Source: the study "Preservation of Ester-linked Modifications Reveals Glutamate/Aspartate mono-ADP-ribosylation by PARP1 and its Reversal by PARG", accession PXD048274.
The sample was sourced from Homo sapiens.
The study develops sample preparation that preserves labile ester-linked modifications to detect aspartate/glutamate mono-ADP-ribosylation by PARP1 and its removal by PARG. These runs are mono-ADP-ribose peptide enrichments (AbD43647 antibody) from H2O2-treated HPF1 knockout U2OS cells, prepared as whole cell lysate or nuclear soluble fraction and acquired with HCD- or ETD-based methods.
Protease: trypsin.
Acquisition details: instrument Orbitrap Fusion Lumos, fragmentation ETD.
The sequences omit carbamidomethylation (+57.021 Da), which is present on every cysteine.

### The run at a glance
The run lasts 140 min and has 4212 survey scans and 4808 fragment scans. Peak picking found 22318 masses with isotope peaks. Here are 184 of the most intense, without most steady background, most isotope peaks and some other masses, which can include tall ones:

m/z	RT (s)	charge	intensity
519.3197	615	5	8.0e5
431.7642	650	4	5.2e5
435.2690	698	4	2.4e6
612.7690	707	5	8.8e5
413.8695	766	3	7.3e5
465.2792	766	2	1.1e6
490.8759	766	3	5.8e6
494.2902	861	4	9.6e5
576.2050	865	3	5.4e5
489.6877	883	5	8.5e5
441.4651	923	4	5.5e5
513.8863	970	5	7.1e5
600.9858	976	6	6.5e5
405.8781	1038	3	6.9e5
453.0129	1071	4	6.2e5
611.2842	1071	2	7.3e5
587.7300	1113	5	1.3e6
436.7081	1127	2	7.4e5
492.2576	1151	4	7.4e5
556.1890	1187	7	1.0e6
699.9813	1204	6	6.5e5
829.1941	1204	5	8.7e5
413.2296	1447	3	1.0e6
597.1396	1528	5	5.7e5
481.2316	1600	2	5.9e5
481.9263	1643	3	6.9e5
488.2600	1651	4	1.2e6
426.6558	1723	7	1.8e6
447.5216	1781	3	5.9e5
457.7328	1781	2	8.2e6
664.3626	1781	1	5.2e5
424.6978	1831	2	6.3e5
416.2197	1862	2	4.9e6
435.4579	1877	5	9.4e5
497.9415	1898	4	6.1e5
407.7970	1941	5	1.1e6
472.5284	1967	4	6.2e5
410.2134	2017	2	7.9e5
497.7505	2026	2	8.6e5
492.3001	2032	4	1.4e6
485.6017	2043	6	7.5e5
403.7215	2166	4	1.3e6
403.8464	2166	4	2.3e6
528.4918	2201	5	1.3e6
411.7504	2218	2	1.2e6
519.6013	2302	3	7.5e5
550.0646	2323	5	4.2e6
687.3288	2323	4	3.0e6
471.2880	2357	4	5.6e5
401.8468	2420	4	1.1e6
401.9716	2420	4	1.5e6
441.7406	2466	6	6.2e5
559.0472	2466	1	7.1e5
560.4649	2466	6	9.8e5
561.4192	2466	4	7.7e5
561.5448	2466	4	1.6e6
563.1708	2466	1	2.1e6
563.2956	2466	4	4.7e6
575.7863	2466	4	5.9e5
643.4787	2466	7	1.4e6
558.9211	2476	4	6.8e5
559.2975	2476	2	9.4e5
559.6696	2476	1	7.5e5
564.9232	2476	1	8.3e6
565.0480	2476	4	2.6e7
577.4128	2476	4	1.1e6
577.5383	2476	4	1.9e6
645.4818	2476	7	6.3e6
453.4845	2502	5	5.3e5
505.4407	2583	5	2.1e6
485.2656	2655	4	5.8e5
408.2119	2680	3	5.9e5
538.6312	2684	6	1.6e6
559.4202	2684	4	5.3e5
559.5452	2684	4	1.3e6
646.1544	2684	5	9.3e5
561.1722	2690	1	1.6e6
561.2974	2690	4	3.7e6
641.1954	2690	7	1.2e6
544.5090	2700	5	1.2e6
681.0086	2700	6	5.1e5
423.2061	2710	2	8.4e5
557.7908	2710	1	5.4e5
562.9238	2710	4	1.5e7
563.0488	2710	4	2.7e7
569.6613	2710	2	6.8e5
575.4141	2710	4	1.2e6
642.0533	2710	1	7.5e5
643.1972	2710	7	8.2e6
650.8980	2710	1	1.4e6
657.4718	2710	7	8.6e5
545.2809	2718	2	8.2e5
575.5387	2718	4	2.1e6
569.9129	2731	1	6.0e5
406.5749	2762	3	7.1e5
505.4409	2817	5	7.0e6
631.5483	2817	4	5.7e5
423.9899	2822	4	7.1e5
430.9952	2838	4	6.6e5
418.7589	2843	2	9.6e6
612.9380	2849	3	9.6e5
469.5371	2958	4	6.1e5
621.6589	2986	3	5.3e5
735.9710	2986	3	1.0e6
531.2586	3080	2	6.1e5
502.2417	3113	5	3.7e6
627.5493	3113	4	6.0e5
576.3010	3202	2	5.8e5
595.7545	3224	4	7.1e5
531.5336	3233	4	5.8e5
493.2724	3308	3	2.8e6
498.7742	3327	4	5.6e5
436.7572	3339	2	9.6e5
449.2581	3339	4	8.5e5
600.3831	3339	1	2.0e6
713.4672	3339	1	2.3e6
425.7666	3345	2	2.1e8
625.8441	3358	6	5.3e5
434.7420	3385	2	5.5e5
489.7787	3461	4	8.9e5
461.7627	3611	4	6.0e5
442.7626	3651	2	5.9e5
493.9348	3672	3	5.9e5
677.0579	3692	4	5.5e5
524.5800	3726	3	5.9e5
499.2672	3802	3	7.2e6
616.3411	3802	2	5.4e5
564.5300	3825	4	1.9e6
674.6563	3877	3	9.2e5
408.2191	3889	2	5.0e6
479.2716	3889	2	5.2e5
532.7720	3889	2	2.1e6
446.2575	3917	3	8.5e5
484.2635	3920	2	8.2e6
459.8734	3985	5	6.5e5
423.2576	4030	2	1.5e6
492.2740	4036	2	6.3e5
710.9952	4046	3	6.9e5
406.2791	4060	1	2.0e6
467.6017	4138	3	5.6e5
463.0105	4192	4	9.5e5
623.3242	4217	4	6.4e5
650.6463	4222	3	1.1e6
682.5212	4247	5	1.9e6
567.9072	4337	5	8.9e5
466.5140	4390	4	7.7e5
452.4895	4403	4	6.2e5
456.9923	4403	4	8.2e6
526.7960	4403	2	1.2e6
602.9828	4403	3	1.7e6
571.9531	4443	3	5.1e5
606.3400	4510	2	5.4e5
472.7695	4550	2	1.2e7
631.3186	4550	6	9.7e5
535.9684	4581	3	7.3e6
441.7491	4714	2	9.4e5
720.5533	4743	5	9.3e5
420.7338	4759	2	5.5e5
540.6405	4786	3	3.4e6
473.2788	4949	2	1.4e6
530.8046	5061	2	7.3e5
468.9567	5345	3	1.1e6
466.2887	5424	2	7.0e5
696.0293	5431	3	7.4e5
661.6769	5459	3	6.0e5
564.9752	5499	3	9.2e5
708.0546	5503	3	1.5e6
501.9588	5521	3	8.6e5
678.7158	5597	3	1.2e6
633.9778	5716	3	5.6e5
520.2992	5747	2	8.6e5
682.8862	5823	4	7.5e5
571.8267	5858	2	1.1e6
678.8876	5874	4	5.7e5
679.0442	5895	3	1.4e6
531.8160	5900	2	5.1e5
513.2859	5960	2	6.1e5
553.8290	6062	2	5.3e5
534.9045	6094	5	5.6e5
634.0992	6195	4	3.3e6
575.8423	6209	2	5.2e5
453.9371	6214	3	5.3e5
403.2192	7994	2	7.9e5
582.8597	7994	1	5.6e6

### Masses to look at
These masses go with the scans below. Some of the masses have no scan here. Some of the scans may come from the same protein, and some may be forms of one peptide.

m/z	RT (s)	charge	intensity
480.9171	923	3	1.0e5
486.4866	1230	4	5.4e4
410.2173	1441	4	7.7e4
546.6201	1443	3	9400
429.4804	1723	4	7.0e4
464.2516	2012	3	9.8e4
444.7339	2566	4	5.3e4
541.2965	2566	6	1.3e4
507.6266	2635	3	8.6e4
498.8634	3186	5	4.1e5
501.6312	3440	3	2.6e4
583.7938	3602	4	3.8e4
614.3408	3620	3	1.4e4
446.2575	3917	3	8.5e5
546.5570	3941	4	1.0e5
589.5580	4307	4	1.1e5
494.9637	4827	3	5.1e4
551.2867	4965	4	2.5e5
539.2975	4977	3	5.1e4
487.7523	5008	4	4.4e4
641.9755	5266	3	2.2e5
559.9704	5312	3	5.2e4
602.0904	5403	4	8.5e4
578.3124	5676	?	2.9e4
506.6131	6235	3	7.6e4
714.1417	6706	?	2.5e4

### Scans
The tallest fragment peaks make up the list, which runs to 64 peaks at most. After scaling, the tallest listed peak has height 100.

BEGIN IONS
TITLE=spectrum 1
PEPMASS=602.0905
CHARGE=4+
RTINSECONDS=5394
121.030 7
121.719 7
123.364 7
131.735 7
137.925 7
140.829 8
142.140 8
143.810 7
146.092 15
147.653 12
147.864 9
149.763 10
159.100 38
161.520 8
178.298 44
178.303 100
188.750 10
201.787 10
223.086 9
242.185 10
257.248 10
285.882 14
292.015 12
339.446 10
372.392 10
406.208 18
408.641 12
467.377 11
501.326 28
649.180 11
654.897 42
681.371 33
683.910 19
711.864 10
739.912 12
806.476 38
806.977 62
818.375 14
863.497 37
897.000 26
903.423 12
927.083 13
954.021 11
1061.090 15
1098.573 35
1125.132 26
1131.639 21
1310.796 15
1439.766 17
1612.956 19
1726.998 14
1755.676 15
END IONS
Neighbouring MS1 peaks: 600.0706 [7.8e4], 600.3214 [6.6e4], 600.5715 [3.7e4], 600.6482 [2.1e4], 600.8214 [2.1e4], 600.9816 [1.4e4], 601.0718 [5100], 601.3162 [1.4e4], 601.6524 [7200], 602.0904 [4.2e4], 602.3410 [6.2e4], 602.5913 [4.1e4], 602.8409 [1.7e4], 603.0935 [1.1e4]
Assignments: 146.092 c1, 159.100 z1, 406.208 c3, 501.326 z4, 654.897 z12^2, 681.371 c5, 806.476 z15^2, 806.977 z15^2 iso1, 863.497 z16^2, 1098.573 c9, 1612.956 z15+H, 1726.998 z16+H
Match: QYPKFNFVGKILGPQGNTIKR (fairly high, 90%)
Protein: KH domain-containing, RNA-binding, signal transduction-associated protein 1 (KHDRBS1, Q07666)

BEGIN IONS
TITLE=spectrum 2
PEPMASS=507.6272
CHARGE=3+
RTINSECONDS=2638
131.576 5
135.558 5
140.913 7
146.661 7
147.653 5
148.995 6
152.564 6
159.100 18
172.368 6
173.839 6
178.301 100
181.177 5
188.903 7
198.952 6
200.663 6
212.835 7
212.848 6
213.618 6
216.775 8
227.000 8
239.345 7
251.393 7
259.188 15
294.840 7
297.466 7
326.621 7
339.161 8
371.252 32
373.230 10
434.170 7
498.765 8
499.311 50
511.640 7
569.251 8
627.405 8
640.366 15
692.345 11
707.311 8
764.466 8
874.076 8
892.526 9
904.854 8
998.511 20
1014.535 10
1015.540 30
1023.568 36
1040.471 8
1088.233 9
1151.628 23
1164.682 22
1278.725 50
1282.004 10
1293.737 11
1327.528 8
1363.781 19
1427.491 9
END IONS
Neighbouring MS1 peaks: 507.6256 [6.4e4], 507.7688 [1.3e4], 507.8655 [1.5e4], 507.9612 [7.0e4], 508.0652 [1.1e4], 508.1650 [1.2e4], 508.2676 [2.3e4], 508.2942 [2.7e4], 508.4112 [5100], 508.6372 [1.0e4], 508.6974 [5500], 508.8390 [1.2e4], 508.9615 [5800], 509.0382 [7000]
Assignments: 159.100 z1, 371.252 z3, 499.311 z4, 627.405 z5, 764.466 z6, 892.526 z7, 1023.568 c9, 1151.628 c10, 1164.682 z10+H, 1278.725 z11+H, 1293.737 y11, 1363.781 c12
Match: NINGITQHKQIVR (high, 99%)
Protein: Serrate RNA effector molecule homolog (SRRT, Q9BXP5)

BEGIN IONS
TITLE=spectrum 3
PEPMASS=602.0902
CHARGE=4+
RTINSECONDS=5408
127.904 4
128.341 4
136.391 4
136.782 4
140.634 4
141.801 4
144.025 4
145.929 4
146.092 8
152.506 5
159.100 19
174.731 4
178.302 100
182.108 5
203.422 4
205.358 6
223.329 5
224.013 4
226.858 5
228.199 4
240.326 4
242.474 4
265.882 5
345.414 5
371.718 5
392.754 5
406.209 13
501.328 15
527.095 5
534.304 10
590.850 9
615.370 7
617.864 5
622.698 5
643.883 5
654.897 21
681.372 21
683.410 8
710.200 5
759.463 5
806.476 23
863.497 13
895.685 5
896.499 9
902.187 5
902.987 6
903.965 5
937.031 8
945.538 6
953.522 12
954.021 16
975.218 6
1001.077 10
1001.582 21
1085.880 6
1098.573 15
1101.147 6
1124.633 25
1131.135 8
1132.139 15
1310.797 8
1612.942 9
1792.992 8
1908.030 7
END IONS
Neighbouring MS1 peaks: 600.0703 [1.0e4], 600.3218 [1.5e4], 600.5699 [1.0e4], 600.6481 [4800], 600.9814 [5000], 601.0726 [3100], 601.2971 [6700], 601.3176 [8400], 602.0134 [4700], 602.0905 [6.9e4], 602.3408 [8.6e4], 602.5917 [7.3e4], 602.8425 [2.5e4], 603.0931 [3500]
The same precursor as scan 1 and at about the same time. The peaks in common include that scan's c3, c5, c9, z1, z4, z12^2, z15^2 and z16^2.
Assignments: 146.092 c1, 159.100 z1, 406.209 c3, 501.328 z4, 534.304 c4, 590.850 z11^2, 615.370 z5, 654.897 z12^2, 681.372 c5, 683.410 z13^2, 806.476 z15^2, 863.497 z16^2, 896.499 c16^2, 937.031 z17^2, 953.522 c17^2, 954.021 c17^2 iso1, 1001.077 z18^2, 1001.582 z18^2 iso1, 1098.573 c9, 1124.633 c20^2, 1131.135 z20^2
Match: QYPKFNFVGKILGPQGNTIKR (high, 99%)
Protein: KH domain-containing, RNA-binding, signal transduction-associated protein 1 (KHDRBS1, Q07666)

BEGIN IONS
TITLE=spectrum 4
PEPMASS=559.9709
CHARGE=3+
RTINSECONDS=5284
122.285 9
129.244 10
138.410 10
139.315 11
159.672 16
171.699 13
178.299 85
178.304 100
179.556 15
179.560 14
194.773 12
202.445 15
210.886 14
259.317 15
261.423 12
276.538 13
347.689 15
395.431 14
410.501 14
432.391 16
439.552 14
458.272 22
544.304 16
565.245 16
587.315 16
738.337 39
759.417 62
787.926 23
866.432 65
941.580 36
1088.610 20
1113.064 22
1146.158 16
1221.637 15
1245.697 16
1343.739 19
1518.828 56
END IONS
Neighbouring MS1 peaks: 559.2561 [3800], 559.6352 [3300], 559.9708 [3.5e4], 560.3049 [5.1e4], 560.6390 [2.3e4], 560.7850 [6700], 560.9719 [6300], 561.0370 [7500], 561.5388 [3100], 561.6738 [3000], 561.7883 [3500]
Assignments: 458.272 c5, 587.315 c6, 738.337 z6, 759.417 z13^2, 787.926 z14^2, 866.432 z7, 941.580 c9, 1088.610 c10, 1221.637 z10, 1518.828 z13+H
Match: SGKPAELLKM[Oxidation]FGIDR (high, 99%)
Protein: Transketolase (TKT, P29401)

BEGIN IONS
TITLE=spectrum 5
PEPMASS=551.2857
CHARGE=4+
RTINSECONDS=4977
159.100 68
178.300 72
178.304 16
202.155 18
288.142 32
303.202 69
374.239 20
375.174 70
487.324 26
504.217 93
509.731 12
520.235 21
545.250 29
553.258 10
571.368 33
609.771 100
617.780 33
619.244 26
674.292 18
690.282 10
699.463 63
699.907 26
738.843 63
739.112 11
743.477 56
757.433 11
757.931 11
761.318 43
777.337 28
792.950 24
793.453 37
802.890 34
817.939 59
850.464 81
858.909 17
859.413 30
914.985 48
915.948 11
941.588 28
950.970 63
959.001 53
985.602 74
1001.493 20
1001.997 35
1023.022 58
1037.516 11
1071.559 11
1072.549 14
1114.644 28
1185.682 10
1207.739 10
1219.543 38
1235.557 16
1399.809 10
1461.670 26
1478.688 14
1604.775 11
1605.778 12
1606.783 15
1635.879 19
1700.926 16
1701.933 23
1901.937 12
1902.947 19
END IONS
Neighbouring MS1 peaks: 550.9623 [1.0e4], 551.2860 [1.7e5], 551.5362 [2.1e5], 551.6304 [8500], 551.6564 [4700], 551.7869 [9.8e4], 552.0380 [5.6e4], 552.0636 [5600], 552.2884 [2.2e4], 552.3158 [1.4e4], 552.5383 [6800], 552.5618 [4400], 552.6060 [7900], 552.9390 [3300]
Assignments: 159.100 z1, 202.155 c2, 288.142 z2, 303.202 c3, 374.239 c4, 375.174 z3, 487.324 c5, 504.217 z4, 509.731 z9^2, 520.235 y4, 545.250 z10^2, 609.771 z11^2, 619.244 z5, 674.292 z12^2, 690.282 z6, 743.477 c7, 757.433 c14^2, 757.931 c14^2 iso1, 761.318 z7, 777.337 y7, 792.950 c15^2, 793.453 c15^2 iso1, 850.464 c16^2, 858.909 z15^2, 859.413 z15^2 iso1, 914.985 c17^2, 950.970 z17^2, 985.602 c9, 1001.493 z18^2, 1001.997 z18^2 iso1, 1023.022 c19^2, 1114.644 c10, 1185.682 c11, 1219.543 z11+H, 1461.670 z13+H, 1604.775 y14, 1605.778 y14 iso1, 1606.783 y14 iso2, 1901.937 z17+H, 1902.947 z17+H iso1
Match: LATALQKLEEAEKAADESER (high, 99%)
Protein: Tropomyosin beta chain (TPM2, P07951) (or a close relative)

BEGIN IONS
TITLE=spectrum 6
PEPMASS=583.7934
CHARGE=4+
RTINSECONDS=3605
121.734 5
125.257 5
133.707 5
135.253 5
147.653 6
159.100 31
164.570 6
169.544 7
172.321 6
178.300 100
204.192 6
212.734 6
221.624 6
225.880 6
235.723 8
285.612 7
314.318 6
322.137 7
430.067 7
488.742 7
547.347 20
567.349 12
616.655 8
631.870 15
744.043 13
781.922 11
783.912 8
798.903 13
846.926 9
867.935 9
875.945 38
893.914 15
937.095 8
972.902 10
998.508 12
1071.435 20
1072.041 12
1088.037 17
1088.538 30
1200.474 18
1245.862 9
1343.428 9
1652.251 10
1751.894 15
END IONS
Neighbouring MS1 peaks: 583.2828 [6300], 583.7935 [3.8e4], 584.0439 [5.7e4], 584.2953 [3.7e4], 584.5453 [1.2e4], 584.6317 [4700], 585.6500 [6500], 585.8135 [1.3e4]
Assignments: 159.100 z1, 547.347 z4, 567.349 z10^2, 631.870 z11^2, 781.922 z14^2, 893.914 c17^2, 1071.435 c10, 1088.037 c20^2, 1088.538 c20^2 iso1, 1200.474 c11
Match: SSFYPDGGDQETAKTGKFLKR (fairly high, 90%)
Protein: Bcl-2-associated transcription factor 1 (BCLAF1, Q9NYF8)

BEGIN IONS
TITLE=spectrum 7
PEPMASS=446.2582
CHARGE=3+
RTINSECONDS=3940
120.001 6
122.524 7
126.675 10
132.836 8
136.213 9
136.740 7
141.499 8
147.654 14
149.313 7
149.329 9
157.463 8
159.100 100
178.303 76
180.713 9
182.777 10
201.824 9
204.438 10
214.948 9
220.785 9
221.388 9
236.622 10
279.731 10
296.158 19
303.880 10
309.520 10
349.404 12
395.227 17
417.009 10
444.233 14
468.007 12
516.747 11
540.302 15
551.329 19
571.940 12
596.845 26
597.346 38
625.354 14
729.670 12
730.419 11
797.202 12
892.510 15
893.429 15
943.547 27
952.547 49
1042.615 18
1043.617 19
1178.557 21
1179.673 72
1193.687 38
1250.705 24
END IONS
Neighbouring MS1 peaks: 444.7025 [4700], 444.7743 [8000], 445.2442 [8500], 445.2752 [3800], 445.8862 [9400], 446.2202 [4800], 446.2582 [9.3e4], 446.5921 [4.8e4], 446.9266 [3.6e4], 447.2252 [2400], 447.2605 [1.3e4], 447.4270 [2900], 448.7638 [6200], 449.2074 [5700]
Assignments: 159.100 z1, 296.158 z2, 395.227 z3, 540.302 z9^2, 551.329 z4, 596.845 z10^2, 597.346 z10^2 iso1, 625.354 z11^2, 730.419 c7, 943.547 c9, 952.547 z8+H, 1042.615 c10, 1043.617 c10 iso1, 1179.673 c11, 1193.687 z10+H, 1250.705 z11+H
Match: AGLQFPVGRVHR (high, 99%)
Protein: Histone H2A type 1-B/E (H2AC4, P04908) (or a close relative)

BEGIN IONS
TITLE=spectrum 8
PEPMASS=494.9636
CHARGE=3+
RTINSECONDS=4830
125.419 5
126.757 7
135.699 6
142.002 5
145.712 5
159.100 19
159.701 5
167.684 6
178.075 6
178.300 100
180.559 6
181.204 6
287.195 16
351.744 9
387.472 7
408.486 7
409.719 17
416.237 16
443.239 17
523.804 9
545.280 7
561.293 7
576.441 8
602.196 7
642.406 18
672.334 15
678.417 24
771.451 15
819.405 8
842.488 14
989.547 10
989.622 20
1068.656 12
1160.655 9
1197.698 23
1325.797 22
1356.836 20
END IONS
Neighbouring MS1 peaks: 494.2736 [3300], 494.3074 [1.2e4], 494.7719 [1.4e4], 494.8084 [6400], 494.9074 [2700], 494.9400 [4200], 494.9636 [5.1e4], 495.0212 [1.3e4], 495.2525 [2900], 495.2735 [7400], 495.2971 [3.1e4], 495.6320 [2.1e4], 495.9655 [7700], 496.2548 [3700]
Assignments: 159.100 z1, 287.195 z2, 416.237 z3, 443.239 c3, 642.406 z5, 678.417 z11^2, 771.451 c6, 842.488 c7, 1068.656 c9, 1197.698 c10, 1325.797 c11, 1356.836 z11+H
Match: [Gln->pyro-Glu]-QWKKISAIIEKR (high, 99%)
Protein: Protein Red (IK, Q13123)

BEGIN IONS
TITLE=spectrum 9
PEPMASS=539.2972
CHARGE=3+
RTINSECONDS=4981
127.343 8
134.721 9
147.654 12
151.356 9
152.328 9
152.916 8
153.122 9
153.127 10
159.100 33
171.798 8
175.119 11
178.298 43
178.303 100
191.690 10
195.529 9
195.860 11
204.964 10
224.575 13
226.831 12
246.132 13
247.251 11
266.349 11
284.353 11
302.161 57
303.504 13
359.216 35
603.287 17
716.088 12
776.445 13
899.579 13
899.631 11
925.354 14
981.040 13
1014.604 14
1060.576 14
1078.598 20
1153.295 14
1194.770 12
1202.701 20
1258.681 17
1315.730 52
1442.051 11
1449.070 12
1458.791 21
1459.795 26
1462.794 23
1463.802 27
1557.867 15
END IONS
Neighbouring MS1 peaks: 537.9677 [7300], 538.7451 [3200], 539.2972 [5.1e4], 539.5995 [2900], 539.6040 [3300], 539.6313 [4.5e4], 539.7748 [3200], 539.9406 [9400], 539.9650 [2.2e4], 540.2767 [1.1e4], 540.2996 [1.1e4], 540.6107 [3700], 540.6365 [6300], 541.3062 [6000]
Assignments: 159.100 z1, 175.119 y1, 246.132 z2, 302.161 c2, 359.216 z3, 603.287 c5, 899.579 z8, 1014.604 z9, 1202.701 y11, 1258.681 c11, 1315.730 z12, 1458.791 c13, 1459.795 c13 iso1, 1462.794 z13, 1463.802 z13+H
Match: HFEATDILVSKISR (high, 99%)
Protein: Eukaryotic translation initiation factor 5B (EIF5B, O60841)

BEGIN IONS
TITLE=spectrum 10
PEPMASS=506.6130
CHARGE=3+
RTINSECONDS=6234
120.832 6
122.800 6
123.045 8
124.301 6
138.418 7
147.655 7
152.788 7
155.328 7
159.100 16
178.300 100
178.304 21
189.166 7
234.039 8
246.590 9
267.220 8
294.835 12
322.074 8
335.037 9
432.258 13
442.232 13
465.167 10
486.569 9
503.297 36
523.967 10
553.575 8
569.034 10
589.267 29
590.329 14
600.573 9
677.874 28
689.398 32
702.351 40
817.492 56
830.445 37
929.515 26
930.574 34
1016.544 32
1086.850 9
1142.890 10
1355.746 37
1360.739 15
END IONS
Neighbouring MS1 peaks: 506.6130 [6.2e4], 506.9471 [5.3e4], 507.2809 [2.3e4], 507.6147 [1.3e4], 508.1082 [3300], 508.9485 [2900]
Assignments: 159.100 z1, 432.258 c4, 442.232 z3, 503.297 c5, 589.267 z4, 590.329 c6, 677.874 z12^2, 689.398 c7, 702.351 z5, 817.492 c8, 830.445 z6, 929.515 z7, 930.574 c9, 1016.544 z8, 1355.746 z12+H, 1360.739 c12
Match: FGPLASVKIM[Oxidation]WPR (high, 99%)
Protein: U2 snRNP-associated SURP motif-containing protein (U2SURP, O15042)

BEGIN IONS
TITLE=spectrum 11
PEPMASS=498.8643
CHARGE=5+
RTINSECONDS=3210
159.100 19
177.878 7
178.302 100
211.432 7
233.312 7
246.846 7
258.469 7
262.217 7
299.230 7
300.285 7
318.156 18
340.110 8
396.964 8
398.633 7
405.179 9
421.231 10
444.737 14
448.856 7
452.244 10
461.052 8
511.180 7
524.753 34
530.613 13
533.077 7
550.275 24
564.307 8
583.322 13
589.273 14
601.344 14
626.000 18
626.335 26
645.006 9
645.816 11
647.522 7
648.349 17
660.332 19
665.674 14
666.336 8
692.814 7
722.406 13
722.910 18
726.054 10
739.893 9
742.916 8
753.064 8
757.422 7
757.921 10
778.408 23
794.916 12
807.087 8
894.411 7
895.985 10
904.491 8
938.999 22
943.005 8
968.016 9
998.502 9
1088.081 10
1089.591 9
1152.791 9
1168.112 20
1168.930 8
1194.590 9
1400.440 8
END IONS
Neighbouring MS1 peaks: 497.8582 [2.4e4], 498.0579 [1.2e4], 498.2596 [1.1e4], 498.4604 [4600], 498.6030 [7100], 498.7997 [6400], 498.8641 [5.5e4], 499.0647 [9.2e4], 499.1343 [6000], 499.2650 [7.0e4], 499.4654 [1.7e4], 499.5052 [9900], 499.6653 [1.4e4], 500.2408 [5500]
Assignments: 159.100 z1, 318.156 c2, 421.231 z3, 444.737 c8^2, 452.244 z7^2, 524.753 c9^2, 550.275 z4, 589.273 c10^2, 601.344 z10^2, 626.000 z16^3, 626.335 z16^3 iso1, 645.006 z17^3, 645.816 c11^2, 722.406 z12^2, 722.910 z12^2 iso1, 778.408 c20^3, 794.916 c14^2, 904.491 z7+H
Match: YHQIGSGKCEIKVAQPKEVYR (high, 99%)
Protein: Heterogeneous nuclear ribonucleoprotein D-like (HNRNPDL, O14979)

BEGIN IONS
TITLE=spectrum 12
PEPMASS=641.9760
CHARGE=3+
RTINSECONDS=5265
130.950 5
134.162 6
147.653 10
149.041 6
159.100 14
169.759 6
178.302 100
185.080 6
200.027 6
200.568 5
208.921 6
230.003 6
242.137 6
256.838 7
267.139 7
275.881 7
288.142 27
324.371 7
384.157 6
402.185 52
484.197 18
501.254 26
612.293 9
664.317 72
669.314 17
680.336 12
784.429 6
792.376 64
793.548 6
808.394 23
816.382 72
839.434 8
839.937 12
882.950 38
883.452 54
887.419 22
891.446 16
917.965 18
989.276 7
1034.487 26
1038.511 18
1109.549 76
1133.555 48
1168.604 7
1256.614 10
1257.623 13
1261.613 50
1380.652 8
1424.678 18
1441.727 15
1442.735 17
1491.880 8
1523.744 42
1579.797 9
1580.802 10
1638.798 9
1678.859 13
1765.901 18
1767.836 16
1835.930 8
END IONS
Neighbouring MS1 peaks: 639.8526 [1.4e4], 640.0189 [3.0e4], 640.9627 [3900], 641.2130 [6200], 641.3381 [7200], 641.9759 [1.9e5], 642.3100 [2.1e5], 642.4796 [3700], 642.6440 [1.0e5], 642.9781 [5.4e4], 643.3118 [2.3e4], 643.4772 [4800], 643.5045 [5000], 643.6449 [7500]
Assignments: 159.100 z1, 664.317 z5, 680.336 y5, 792.376 z6, 808.394 y6, 1034.487 z8, 1133.555 c9, 1261.613 c10
Match: EHTTKYNEIQNDYLR (fairly high, 90%)
Protein: 1-phosphatidylinositol 4,5-bisphosphate phosphodiesterase beta-1 (PLCB1, Q9NQ66)

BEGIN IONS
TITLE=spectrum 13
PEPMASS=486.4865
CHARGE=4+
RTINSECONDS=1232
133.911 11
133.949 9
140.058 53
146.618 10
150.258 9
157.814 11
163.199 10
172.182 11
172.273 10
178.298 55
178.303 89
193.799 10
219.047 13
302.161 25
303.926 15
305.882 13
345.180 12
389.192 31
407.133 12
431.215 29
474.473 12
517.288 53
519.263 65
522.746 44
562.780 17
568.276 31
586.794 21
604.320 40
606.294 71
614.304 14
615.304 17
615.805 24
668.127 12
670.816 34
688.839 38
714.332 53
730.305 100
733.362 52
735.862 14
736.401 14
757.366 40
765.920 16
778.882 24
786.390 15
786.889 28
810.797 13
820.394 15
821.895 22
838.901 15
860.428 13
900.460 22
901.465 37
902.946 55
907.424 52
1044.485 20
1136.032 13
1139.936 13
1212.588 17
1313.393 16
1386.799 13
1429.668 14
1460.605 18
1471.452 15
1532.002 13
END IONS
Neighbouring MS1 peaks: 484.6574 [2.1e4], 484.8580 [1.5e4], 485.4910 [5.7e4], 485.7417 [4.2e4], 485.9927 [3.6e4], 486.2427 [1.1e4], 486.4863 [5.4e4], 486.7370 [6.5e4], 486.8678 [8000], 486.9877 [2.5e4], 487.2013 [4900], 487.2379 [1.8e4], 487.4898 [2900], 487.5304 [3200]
Assignments: 140.058 z1, 302.161 c2, 389.192 c3, 431.215 z3, 517.288 c4, 519.263 z8^2, 522.746 c9^2, 562.780 z9^2, 568.276 z4, 586.794 c10^2, 604.320 c5, 606.294 z10^2, 615.304 c11^2, 615.805 c11^2 iso1, 670.816 z11^2, 688.839 c12^2, 714.332 z12^2, 733.362 c6, 757.366 c13^2, 820.394 c7, 821.895 z14^2, 838.901 c14^2, 900.460 z7, 901.465 z7+H, 902.946 c15^2, 907.424 c8, 1044.485 c9, 1212.588 z10+H
Match: HFSKSESSHKGFHYKH (high, 99%)
Protein: Coiled-coil domain-containing protein 50 (CCDC50, Q8IVM0)

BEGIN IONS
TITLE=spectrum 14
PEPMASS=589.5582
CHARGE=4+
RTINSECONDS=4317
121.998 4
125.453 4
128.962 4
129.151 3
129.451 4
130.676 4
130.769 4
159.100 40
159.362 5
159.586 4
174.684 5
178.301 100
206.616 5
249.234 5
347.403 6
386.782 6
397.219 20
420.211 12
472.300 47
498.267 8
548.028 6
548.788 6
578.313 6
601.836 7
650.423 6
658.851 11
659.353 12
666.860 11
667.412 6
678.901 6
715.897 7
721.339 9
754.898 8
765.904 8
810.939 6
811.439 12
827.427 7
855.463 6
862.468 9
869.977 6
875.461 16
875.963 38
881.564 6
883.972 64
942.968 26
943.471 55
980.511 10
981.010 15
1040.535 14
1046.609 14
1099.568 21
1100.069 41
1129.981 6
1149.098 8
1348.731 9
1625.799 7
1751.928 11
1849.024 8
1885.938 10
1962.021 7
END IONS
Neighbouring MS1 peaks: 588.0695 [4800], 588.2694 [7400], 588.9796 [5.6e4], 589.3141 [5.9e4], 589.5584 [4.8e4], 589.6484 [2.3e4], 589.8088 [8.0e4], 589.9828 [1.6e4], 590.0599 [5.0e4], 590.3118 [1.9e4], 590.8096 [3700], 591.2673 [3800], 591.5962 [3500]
Assignments: 159.100 z1, 397.219 c3, 472.300 z4, 498.267 c4, 658.851 z12^2, 659.353 z12^2 iso1, 827.427 c7, 942.968 c17^2, 943.471 c17^2 iso1, 980.511 z18^2, 981.010 z18^2 iso1, 1040.535 c9, 1099.568 c20^2, 1100.069 c20^2 iso1
Match: HELTEISNVDVETQSGKTVIR (fairly high, 90%)
Protein: Neuroblast differentiation-associated protein AHNAK (AHNAK, Q09666)

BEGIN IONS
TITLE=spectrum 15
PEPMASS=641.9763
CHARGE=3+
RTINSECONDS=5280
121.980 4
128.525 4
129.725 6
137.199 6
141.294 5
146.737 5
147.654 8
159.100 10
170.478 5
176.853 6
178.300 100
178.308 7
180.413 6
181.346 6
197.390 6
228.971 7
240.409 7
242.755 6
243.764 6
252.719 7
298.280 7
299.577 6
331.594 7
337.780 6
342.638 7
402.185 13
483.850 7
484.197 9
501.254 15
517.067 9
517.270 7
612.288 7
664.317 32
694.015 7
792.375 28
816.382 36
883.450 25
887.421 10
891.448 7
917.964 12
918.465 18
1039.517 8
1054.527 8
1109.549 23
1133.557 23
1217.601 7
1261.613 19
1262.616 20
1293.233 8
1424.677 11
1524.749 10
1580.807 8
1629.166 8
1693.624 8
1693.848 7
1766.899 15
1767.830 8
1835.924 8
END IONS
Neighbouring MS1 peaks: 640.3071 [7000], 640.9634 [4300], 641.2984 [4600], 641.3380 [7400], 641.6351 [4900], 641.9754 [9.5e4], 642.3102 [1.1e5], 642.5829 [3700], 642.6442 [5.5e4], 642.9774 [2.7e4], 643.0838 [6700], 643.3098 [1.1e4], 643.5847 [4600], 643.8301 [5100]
The same precursor as scan 12 and at about the same time. Recurring here: that scan's c9, c10, z1, z5 and z6.
Assignments: 159.100 z1, 664.317 z5, 792.375 z6, 1133.557 c9, 1261.613 c10, 1262.616 c10 iso1
Match: EHTTKYNEIQNDYLR (fairly high, 90%)
Protein: 1-phosphatidylinositol 4,5-bisphosphate phosphodiesterase beta-1 (PLCB1, Q9NQ66)

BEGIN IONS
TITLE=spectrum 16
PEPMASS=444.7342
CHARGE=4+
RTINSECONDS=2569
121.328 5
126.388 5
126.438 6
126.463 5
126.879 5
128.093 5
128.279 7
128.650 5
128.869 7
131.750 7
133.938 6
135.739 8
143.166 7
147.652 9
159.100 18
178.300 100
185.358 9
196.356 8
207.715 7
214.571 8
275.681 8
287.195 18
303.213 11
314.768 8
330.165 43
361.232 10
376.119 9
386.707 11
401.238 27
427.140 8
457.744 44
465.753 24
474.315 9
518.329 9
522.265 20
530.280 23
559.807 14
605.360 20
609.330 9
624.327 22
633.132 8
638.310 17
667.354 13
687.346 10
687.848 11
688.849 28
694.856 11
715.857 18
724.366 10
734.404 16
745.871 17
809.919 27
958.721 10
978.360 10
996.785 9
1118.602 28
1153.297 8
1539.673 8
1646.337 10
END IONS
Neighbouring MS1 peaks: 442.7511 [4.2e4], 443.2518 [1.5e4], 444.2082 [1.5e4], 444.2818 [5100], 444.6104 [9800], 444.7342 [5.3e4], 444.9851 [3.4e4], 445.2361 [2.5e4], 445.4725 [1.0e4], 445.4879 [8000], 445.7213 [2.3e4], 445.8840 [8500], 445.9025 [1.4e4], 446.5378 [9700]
Assignments: 159.100 z1, 287.195 z2, 303.213 y2, 330.165 z5^2, 386.707 z6^2, 401.238 z3, 457.744 z8^2, 518.329 c5, 522.265 z9^2, 530.280 z4, 559.807 c11^2, 605.360 c6, 624.327 c12^2, 688.849 c13^2, 734.404 c7, 745.871 c14^2, 809.919 c15^2, 1118.602 c11
Match: TKTGISEEAAIEENKR (high, 99%)
Protein: Telomere-associated protein RIF1 (RIF1, Q5UIP0)

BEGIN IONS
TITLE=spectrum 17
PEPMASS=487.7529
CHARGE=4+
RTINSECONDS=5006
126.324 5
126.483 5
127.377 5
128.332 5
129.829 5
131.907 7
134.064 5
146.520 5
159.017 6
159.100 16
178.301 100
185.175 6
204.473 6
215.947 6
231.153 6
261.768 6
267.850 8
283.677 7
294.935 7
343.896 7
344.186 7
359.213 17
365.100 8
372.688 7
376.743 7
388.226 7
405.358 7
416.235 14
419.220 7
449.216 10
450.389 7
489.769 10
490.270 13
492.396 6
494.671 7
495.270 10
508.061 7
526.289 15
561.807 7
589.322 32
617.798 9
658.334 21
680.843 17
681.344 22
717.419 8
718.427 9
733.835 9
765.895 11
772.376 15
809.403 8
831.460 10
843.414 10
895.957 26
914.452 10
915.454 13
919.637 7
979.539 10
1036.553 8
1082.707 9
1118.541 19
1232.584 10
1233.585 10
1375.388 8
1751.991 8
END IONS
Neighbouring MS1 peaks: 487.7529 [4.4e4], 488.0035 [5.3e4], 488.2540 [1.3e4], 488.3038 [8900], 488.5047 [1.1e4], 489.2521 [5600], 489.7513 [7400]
Assignments: 159.100 z1, 359.213 z6^2, 416.235 z7^2, 419.220 z3, 489.769 z8^2, 495.270 c3, 589.322 z5, 658.334 c4, 680.843 c11^2, 681.344 c11^2 iso1, 717.419 z6, 718.427 z6+H, 765.895 c13^2, 772.376 c5, 809.403 z14^2, 831.460 z7, 843.414 c6, 895.957 c15^2, 914.452 c7, 979.539 z8+H, 1036.553 z9+H, 1118.541 c9, 1232.584 c10, 1233.585 c10 iso1
Match: KWYYNAAGFNKLGLM[Oxidation]R (high, 99%)
Protein: Cytochrome b-c1 complex subunit 7 (UQCRB, P14927)

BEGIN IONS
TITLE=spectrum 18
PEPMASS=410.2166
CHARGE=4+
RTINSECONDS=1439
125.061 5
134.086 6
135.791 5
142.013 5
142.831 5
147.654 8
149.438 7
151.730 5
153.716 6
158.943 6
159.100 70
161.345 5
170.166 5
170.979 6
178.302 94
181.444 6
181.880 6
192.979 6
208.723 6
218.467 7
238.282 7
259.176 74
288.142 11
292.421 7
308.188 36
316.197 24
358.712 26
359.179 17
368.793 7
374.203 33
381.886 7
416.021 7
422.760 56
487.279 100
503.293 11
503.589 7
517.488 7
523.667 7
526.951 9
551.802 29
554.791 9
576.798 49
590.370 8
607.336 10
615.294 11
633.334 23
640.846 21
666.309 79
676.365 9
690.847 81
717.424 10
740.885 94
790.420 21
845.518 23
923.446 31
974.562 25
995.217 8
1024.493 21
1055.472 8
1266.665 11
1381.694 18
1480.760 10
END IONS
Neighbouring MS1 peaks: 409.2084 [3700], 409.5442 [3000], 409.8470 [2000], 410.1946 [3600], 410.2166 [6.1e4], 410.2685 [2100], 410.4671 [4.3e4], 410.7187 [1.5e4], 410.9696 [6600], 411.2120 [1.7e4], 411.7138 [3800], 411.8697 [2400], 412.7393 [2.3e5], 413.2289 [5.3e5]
Assignments: 159.100 z1, 259.176 c2, 288.142 z2, 308.188 z5^2, 358.712 z6^2, 359.179 z3, 374.203 c3, 422.760 z7^2, 487.279 z4, 503.293 y4, 503.589 z12^3, 551.802 z9^2, 576.798 c9^2, 633.334 z10^2, 640.846 c10^2, 666.309 c5, 676.365 c11^2, 690.847 z11^2, 717.424 z6+H, 740.885 c12^2, 845.518 z7+H, 923.446 c7, 974.562 z8+H, 1024.493 c8, 1266.665 z10+H, 1381.694 z11+H, 1480.760 c12
Match: LQDYEEKTKKAER (high, 99%)
Protein: Ezrin (EZR, P15311)

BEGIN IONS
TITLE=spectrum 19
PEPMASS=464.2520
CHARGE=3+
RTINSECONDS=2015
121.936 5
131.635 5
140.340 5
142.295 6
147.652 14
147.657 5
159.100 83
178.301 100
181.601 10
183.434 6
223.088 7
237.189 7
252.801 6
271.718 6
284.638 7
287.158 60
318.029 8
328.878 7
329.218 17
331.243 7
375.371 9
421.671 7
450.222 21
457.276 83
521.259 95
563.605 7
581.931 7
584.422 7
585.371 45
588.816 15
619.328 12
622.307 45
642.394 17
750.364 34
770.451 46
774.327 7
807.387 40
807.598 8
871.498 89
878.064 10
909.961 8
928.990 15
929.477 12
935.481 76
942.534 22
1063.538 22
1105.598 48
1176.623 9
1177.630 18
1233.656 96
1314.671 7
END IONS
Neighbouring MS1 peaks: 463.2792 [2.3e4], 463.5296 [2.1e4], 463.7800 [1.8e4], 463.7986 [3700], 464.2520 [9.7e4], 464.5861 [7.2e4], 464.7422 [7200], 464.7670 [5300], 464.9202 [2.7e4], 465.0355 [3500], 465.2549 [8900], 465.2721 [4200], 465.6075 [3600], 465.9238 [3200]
Assignments: 159.100 z1, 287.158 z2, 329.218 c3, 450.222 z3, 457.276 c4, 521.259 z4, 585.371 c5, 588.816 z10^2, 622.307 z5, 642.394 c6, 750.364 z6, 770.451 c7, 807.387 z7, 871.498 c8, 935.481 z8, 942.534 c9, 1063.538 z9, 1105.598 c10, 1176.623 z10, 1177.630 z10+H, 1233.656 c11
Match: TPLQKGQTAYQR (high, 99%)
Protein: Zinc finger MYM-type protein 3 (ZMYM3, Q14202)

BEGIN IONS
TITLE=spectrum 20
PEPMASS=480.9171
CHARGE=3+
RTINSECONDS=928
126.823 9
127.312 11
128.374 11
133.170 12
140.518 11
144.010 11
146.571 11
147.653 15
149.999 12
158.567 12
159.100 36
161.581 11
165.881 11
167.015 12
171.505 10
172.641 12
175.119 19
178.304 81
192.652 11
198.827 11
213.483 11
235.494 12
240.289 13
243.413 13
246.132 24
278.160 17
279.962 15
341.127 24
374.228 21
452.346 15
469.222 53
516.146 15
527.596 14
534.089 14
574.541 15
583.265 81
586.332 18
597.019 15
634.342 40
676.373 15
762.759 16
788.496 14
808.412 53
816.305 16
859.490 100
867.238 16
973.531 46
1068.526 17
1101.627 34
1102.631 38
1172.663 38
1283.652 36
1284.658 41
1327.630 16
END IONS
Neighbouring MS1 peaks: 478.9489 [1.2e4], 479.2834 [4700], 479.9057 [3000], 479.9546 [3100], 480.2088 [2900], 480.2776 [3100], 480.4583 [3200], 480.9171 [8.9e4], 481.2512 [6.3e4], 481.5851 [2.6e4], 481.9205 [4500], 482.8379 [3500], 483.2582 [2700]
Assignments: 159.100 z1, 175.119 y1, 246.132 z2, 341.127 c2, 374.228 z3, 469.222 c3, 583.265 c4, 634.342 z5, 808.412 c6, 859.490 z7, 973.531 z8, 1068.526 c8, 1101.627 z9, 1102.631 z9+H, 1283.652 c10, 1284.658 c10 iso1
Match: YCKNKPYPKSR (high, 99%)
Protein: Large ribosomal subunit protein uL16 (RPL10, P27635) (or a close relative)

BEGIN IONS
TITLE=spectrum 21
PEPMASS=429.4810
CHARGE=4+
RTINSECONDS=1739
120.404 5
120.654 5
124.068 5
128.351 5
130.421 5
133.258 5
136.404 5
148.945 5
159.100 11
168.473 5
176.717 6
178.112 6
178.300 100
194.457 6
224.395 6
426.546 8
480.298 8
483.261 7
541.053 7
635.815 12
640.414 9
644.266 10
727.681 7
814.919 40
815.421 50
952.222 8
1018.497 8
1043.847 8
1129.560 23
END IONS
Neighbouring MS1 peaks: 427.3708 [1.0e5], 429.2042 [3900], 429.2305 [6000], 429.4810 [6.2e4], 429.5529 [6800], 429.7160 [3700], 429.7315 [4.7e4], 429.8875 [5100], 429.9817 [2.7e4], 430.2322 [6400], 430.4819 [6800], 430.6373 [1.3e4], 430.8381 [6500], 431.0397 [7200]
Assignments: no assignments
Match: none found

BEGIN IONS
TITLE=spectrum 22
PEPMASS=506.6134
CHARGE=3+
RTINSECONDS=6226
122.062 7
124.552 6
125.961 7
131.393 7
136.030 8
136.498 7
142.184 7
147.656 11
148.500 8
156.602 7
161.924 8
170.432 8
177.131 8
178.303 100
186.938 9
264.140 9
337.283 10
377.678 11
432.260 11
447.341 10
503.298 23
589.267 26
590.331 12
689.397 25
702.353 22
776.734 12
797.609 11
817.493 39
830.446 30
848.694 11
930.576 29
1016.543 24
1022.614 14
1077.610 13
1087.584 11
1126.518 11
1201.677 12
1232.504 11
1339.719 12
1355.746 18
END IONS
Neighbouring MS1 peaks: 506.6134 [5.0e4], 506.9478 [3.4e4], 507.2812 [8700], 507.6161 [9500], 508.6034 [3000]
The same precursor as scan 10 and at about the same time. Recurring here: scan 10's c6, c7, c8, c9, z4, z5, z6 and z8.
Assignments: 432.260 c4, 503.298 c5, 589.267 z4, 590.331 c6, 689.397 c7, 702.353 z5, 817.493 c8, 830.446 z6, 930.576 c9, 1016.543 z8, 1077.610 c10, 1087.584 z9, 1201.677 z10+H, 1355.746 z12+H
Match: FGPLASVKIM[Oxidation]WPR (high, 99%)
Protein: U2 snRNP-associated SURP motif-containing protein (U2SURP, O15042)

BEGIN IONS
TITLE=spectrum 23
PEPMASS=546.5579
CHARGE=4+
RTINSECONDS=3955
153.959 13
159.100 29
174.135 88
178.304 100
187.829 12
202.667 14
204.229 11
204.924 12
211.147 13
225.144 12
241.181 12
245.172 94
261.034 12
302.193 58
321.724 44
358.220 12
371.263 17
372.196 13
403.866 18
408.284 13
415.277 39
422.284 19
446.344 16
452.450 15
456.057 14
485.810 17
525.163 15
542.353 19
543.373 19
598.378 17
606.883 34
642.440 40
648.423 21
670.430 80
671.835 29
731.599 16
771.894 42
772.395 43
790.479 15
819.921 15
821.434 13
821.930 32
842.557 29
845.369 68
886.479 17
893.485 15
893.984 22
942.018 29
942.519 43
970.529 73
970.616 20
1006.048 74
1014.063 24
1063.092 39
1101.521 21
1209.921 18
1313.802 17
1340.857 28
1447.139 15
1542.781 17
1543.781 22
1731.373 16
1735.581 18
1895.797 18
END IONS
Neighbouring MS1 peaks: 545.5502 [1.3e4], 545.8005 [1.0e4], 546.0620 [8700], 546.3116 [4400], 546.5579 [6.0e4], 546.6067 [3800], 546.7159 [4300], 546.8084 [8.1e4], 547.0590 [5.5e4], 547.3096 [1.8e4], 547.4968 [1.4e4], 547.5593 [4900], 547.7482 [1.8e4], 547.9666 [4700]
Assignments: 159.100 z1, 174.135 c1, 245.172 c2, 302.193 c3, 321.724 c6^2, 415.277 c4, 485.810 c10^2, 542.353 c11^2, 543.373 c5, 642.440 c6, 670.430 c14^2, 671.835 z13^2, 771.894 z15^2, 772.395 z15^2 iso1, 821.434 z16^2, 842.557 c8, 845.369 z7, 942.018 z18^2, 942.519 z18^2 iso1, 970.529 z19^2, 970.616 c10, 1006.048 z20^2, 1101.521 z10, 1542.781 z15, 1543.781 z15+H
Match: RAGIKVTVAGLAGKDPVQCSR (high, 99%)
Protein: Parkinson disease protein 7 (PARK7, Q99497)

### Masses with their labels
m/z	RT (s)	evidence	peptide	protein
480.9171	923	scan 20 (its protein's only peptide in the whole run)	YCKNKPYPKSR	RPL10 (or a close relative) (rests on one peptide)
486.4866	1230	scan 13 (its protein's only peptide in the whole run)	HFSKSESSHKGFHYKH	CCDC50 (rests on one peptide)
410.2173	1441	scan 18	LQDYEEKTKKAER	EZR
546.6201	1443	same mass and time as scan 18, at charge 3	LQDYEEKTKKAER	EZR
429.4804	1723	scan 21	unknown	-
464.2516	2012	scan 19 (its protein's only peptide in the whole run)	TPLQKGQTAYQR	ZMYM3 (rests on one peptide)
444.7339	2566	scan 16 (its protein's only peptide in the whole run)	TKTGISEEAAIEENKR	RIF1 (rests on one peptide)
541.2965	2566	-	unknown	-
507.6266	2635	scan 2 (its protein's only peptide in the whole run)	NINGITQHKQIVR	SRRT (rests on one peptide)
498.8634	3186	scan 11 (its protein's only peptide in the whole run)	YHQIGSGKCEIKVAQPKEVYR	HNRNPDL (rests on one peptide)
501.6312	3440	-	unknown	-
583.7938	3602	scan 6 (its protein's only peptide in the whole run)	SSFYPDGGDQETAKTGKFLKR	BCLAF1 (rests on one peptide)
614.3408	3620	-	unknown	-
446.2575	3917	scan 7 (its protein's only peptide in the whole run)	AGLQFPVGRVHR	H2AC4 (or a close relative) (rests on one peptide)
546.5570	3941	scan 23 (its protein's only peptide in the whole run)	RAGIKVTVAGLAGKDPVQCSR	PARK7 (rests on one peptide)
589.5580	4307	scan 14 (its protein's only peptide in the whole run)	HELTEISNVDVETQSGKTVIR	AHNAK (rests on one peptide)
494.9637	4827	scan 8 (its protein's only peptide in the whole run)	[Gln->pyro-Glu]-QWKKISAIIEKR	IK (rests on one peptide)
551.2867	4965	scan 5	LATALQKLEEAEKAADESER	TPM2 (or a close relative)
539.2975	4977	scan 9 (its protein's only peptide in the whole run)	HFEATDILVSKISR	EIF5B (rests on one peptide)
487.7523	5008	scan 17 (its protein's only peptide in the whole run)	KWYYNAAGFNKLGLM[Oxidation]R	UQCRB (rests on one peptide)
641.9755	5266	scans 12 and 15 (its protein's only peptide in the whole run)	EHTTKYNEIQNDYLR	PLCB1 (rests on one peptide)
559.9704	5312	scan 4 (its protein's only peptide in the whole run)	SGKPAELLKM[Oxidation]FGIDR	TKT (rests on one peptide)
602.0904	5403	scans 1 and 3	QYPKFNFVGKILGPQGNTIKR	KHDRBS1
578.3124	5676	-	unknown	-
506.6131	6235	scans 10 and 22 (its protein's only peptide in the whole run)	FGPLASVKIM[Oxidation]WPR	U2SURP (rests on one peptide)
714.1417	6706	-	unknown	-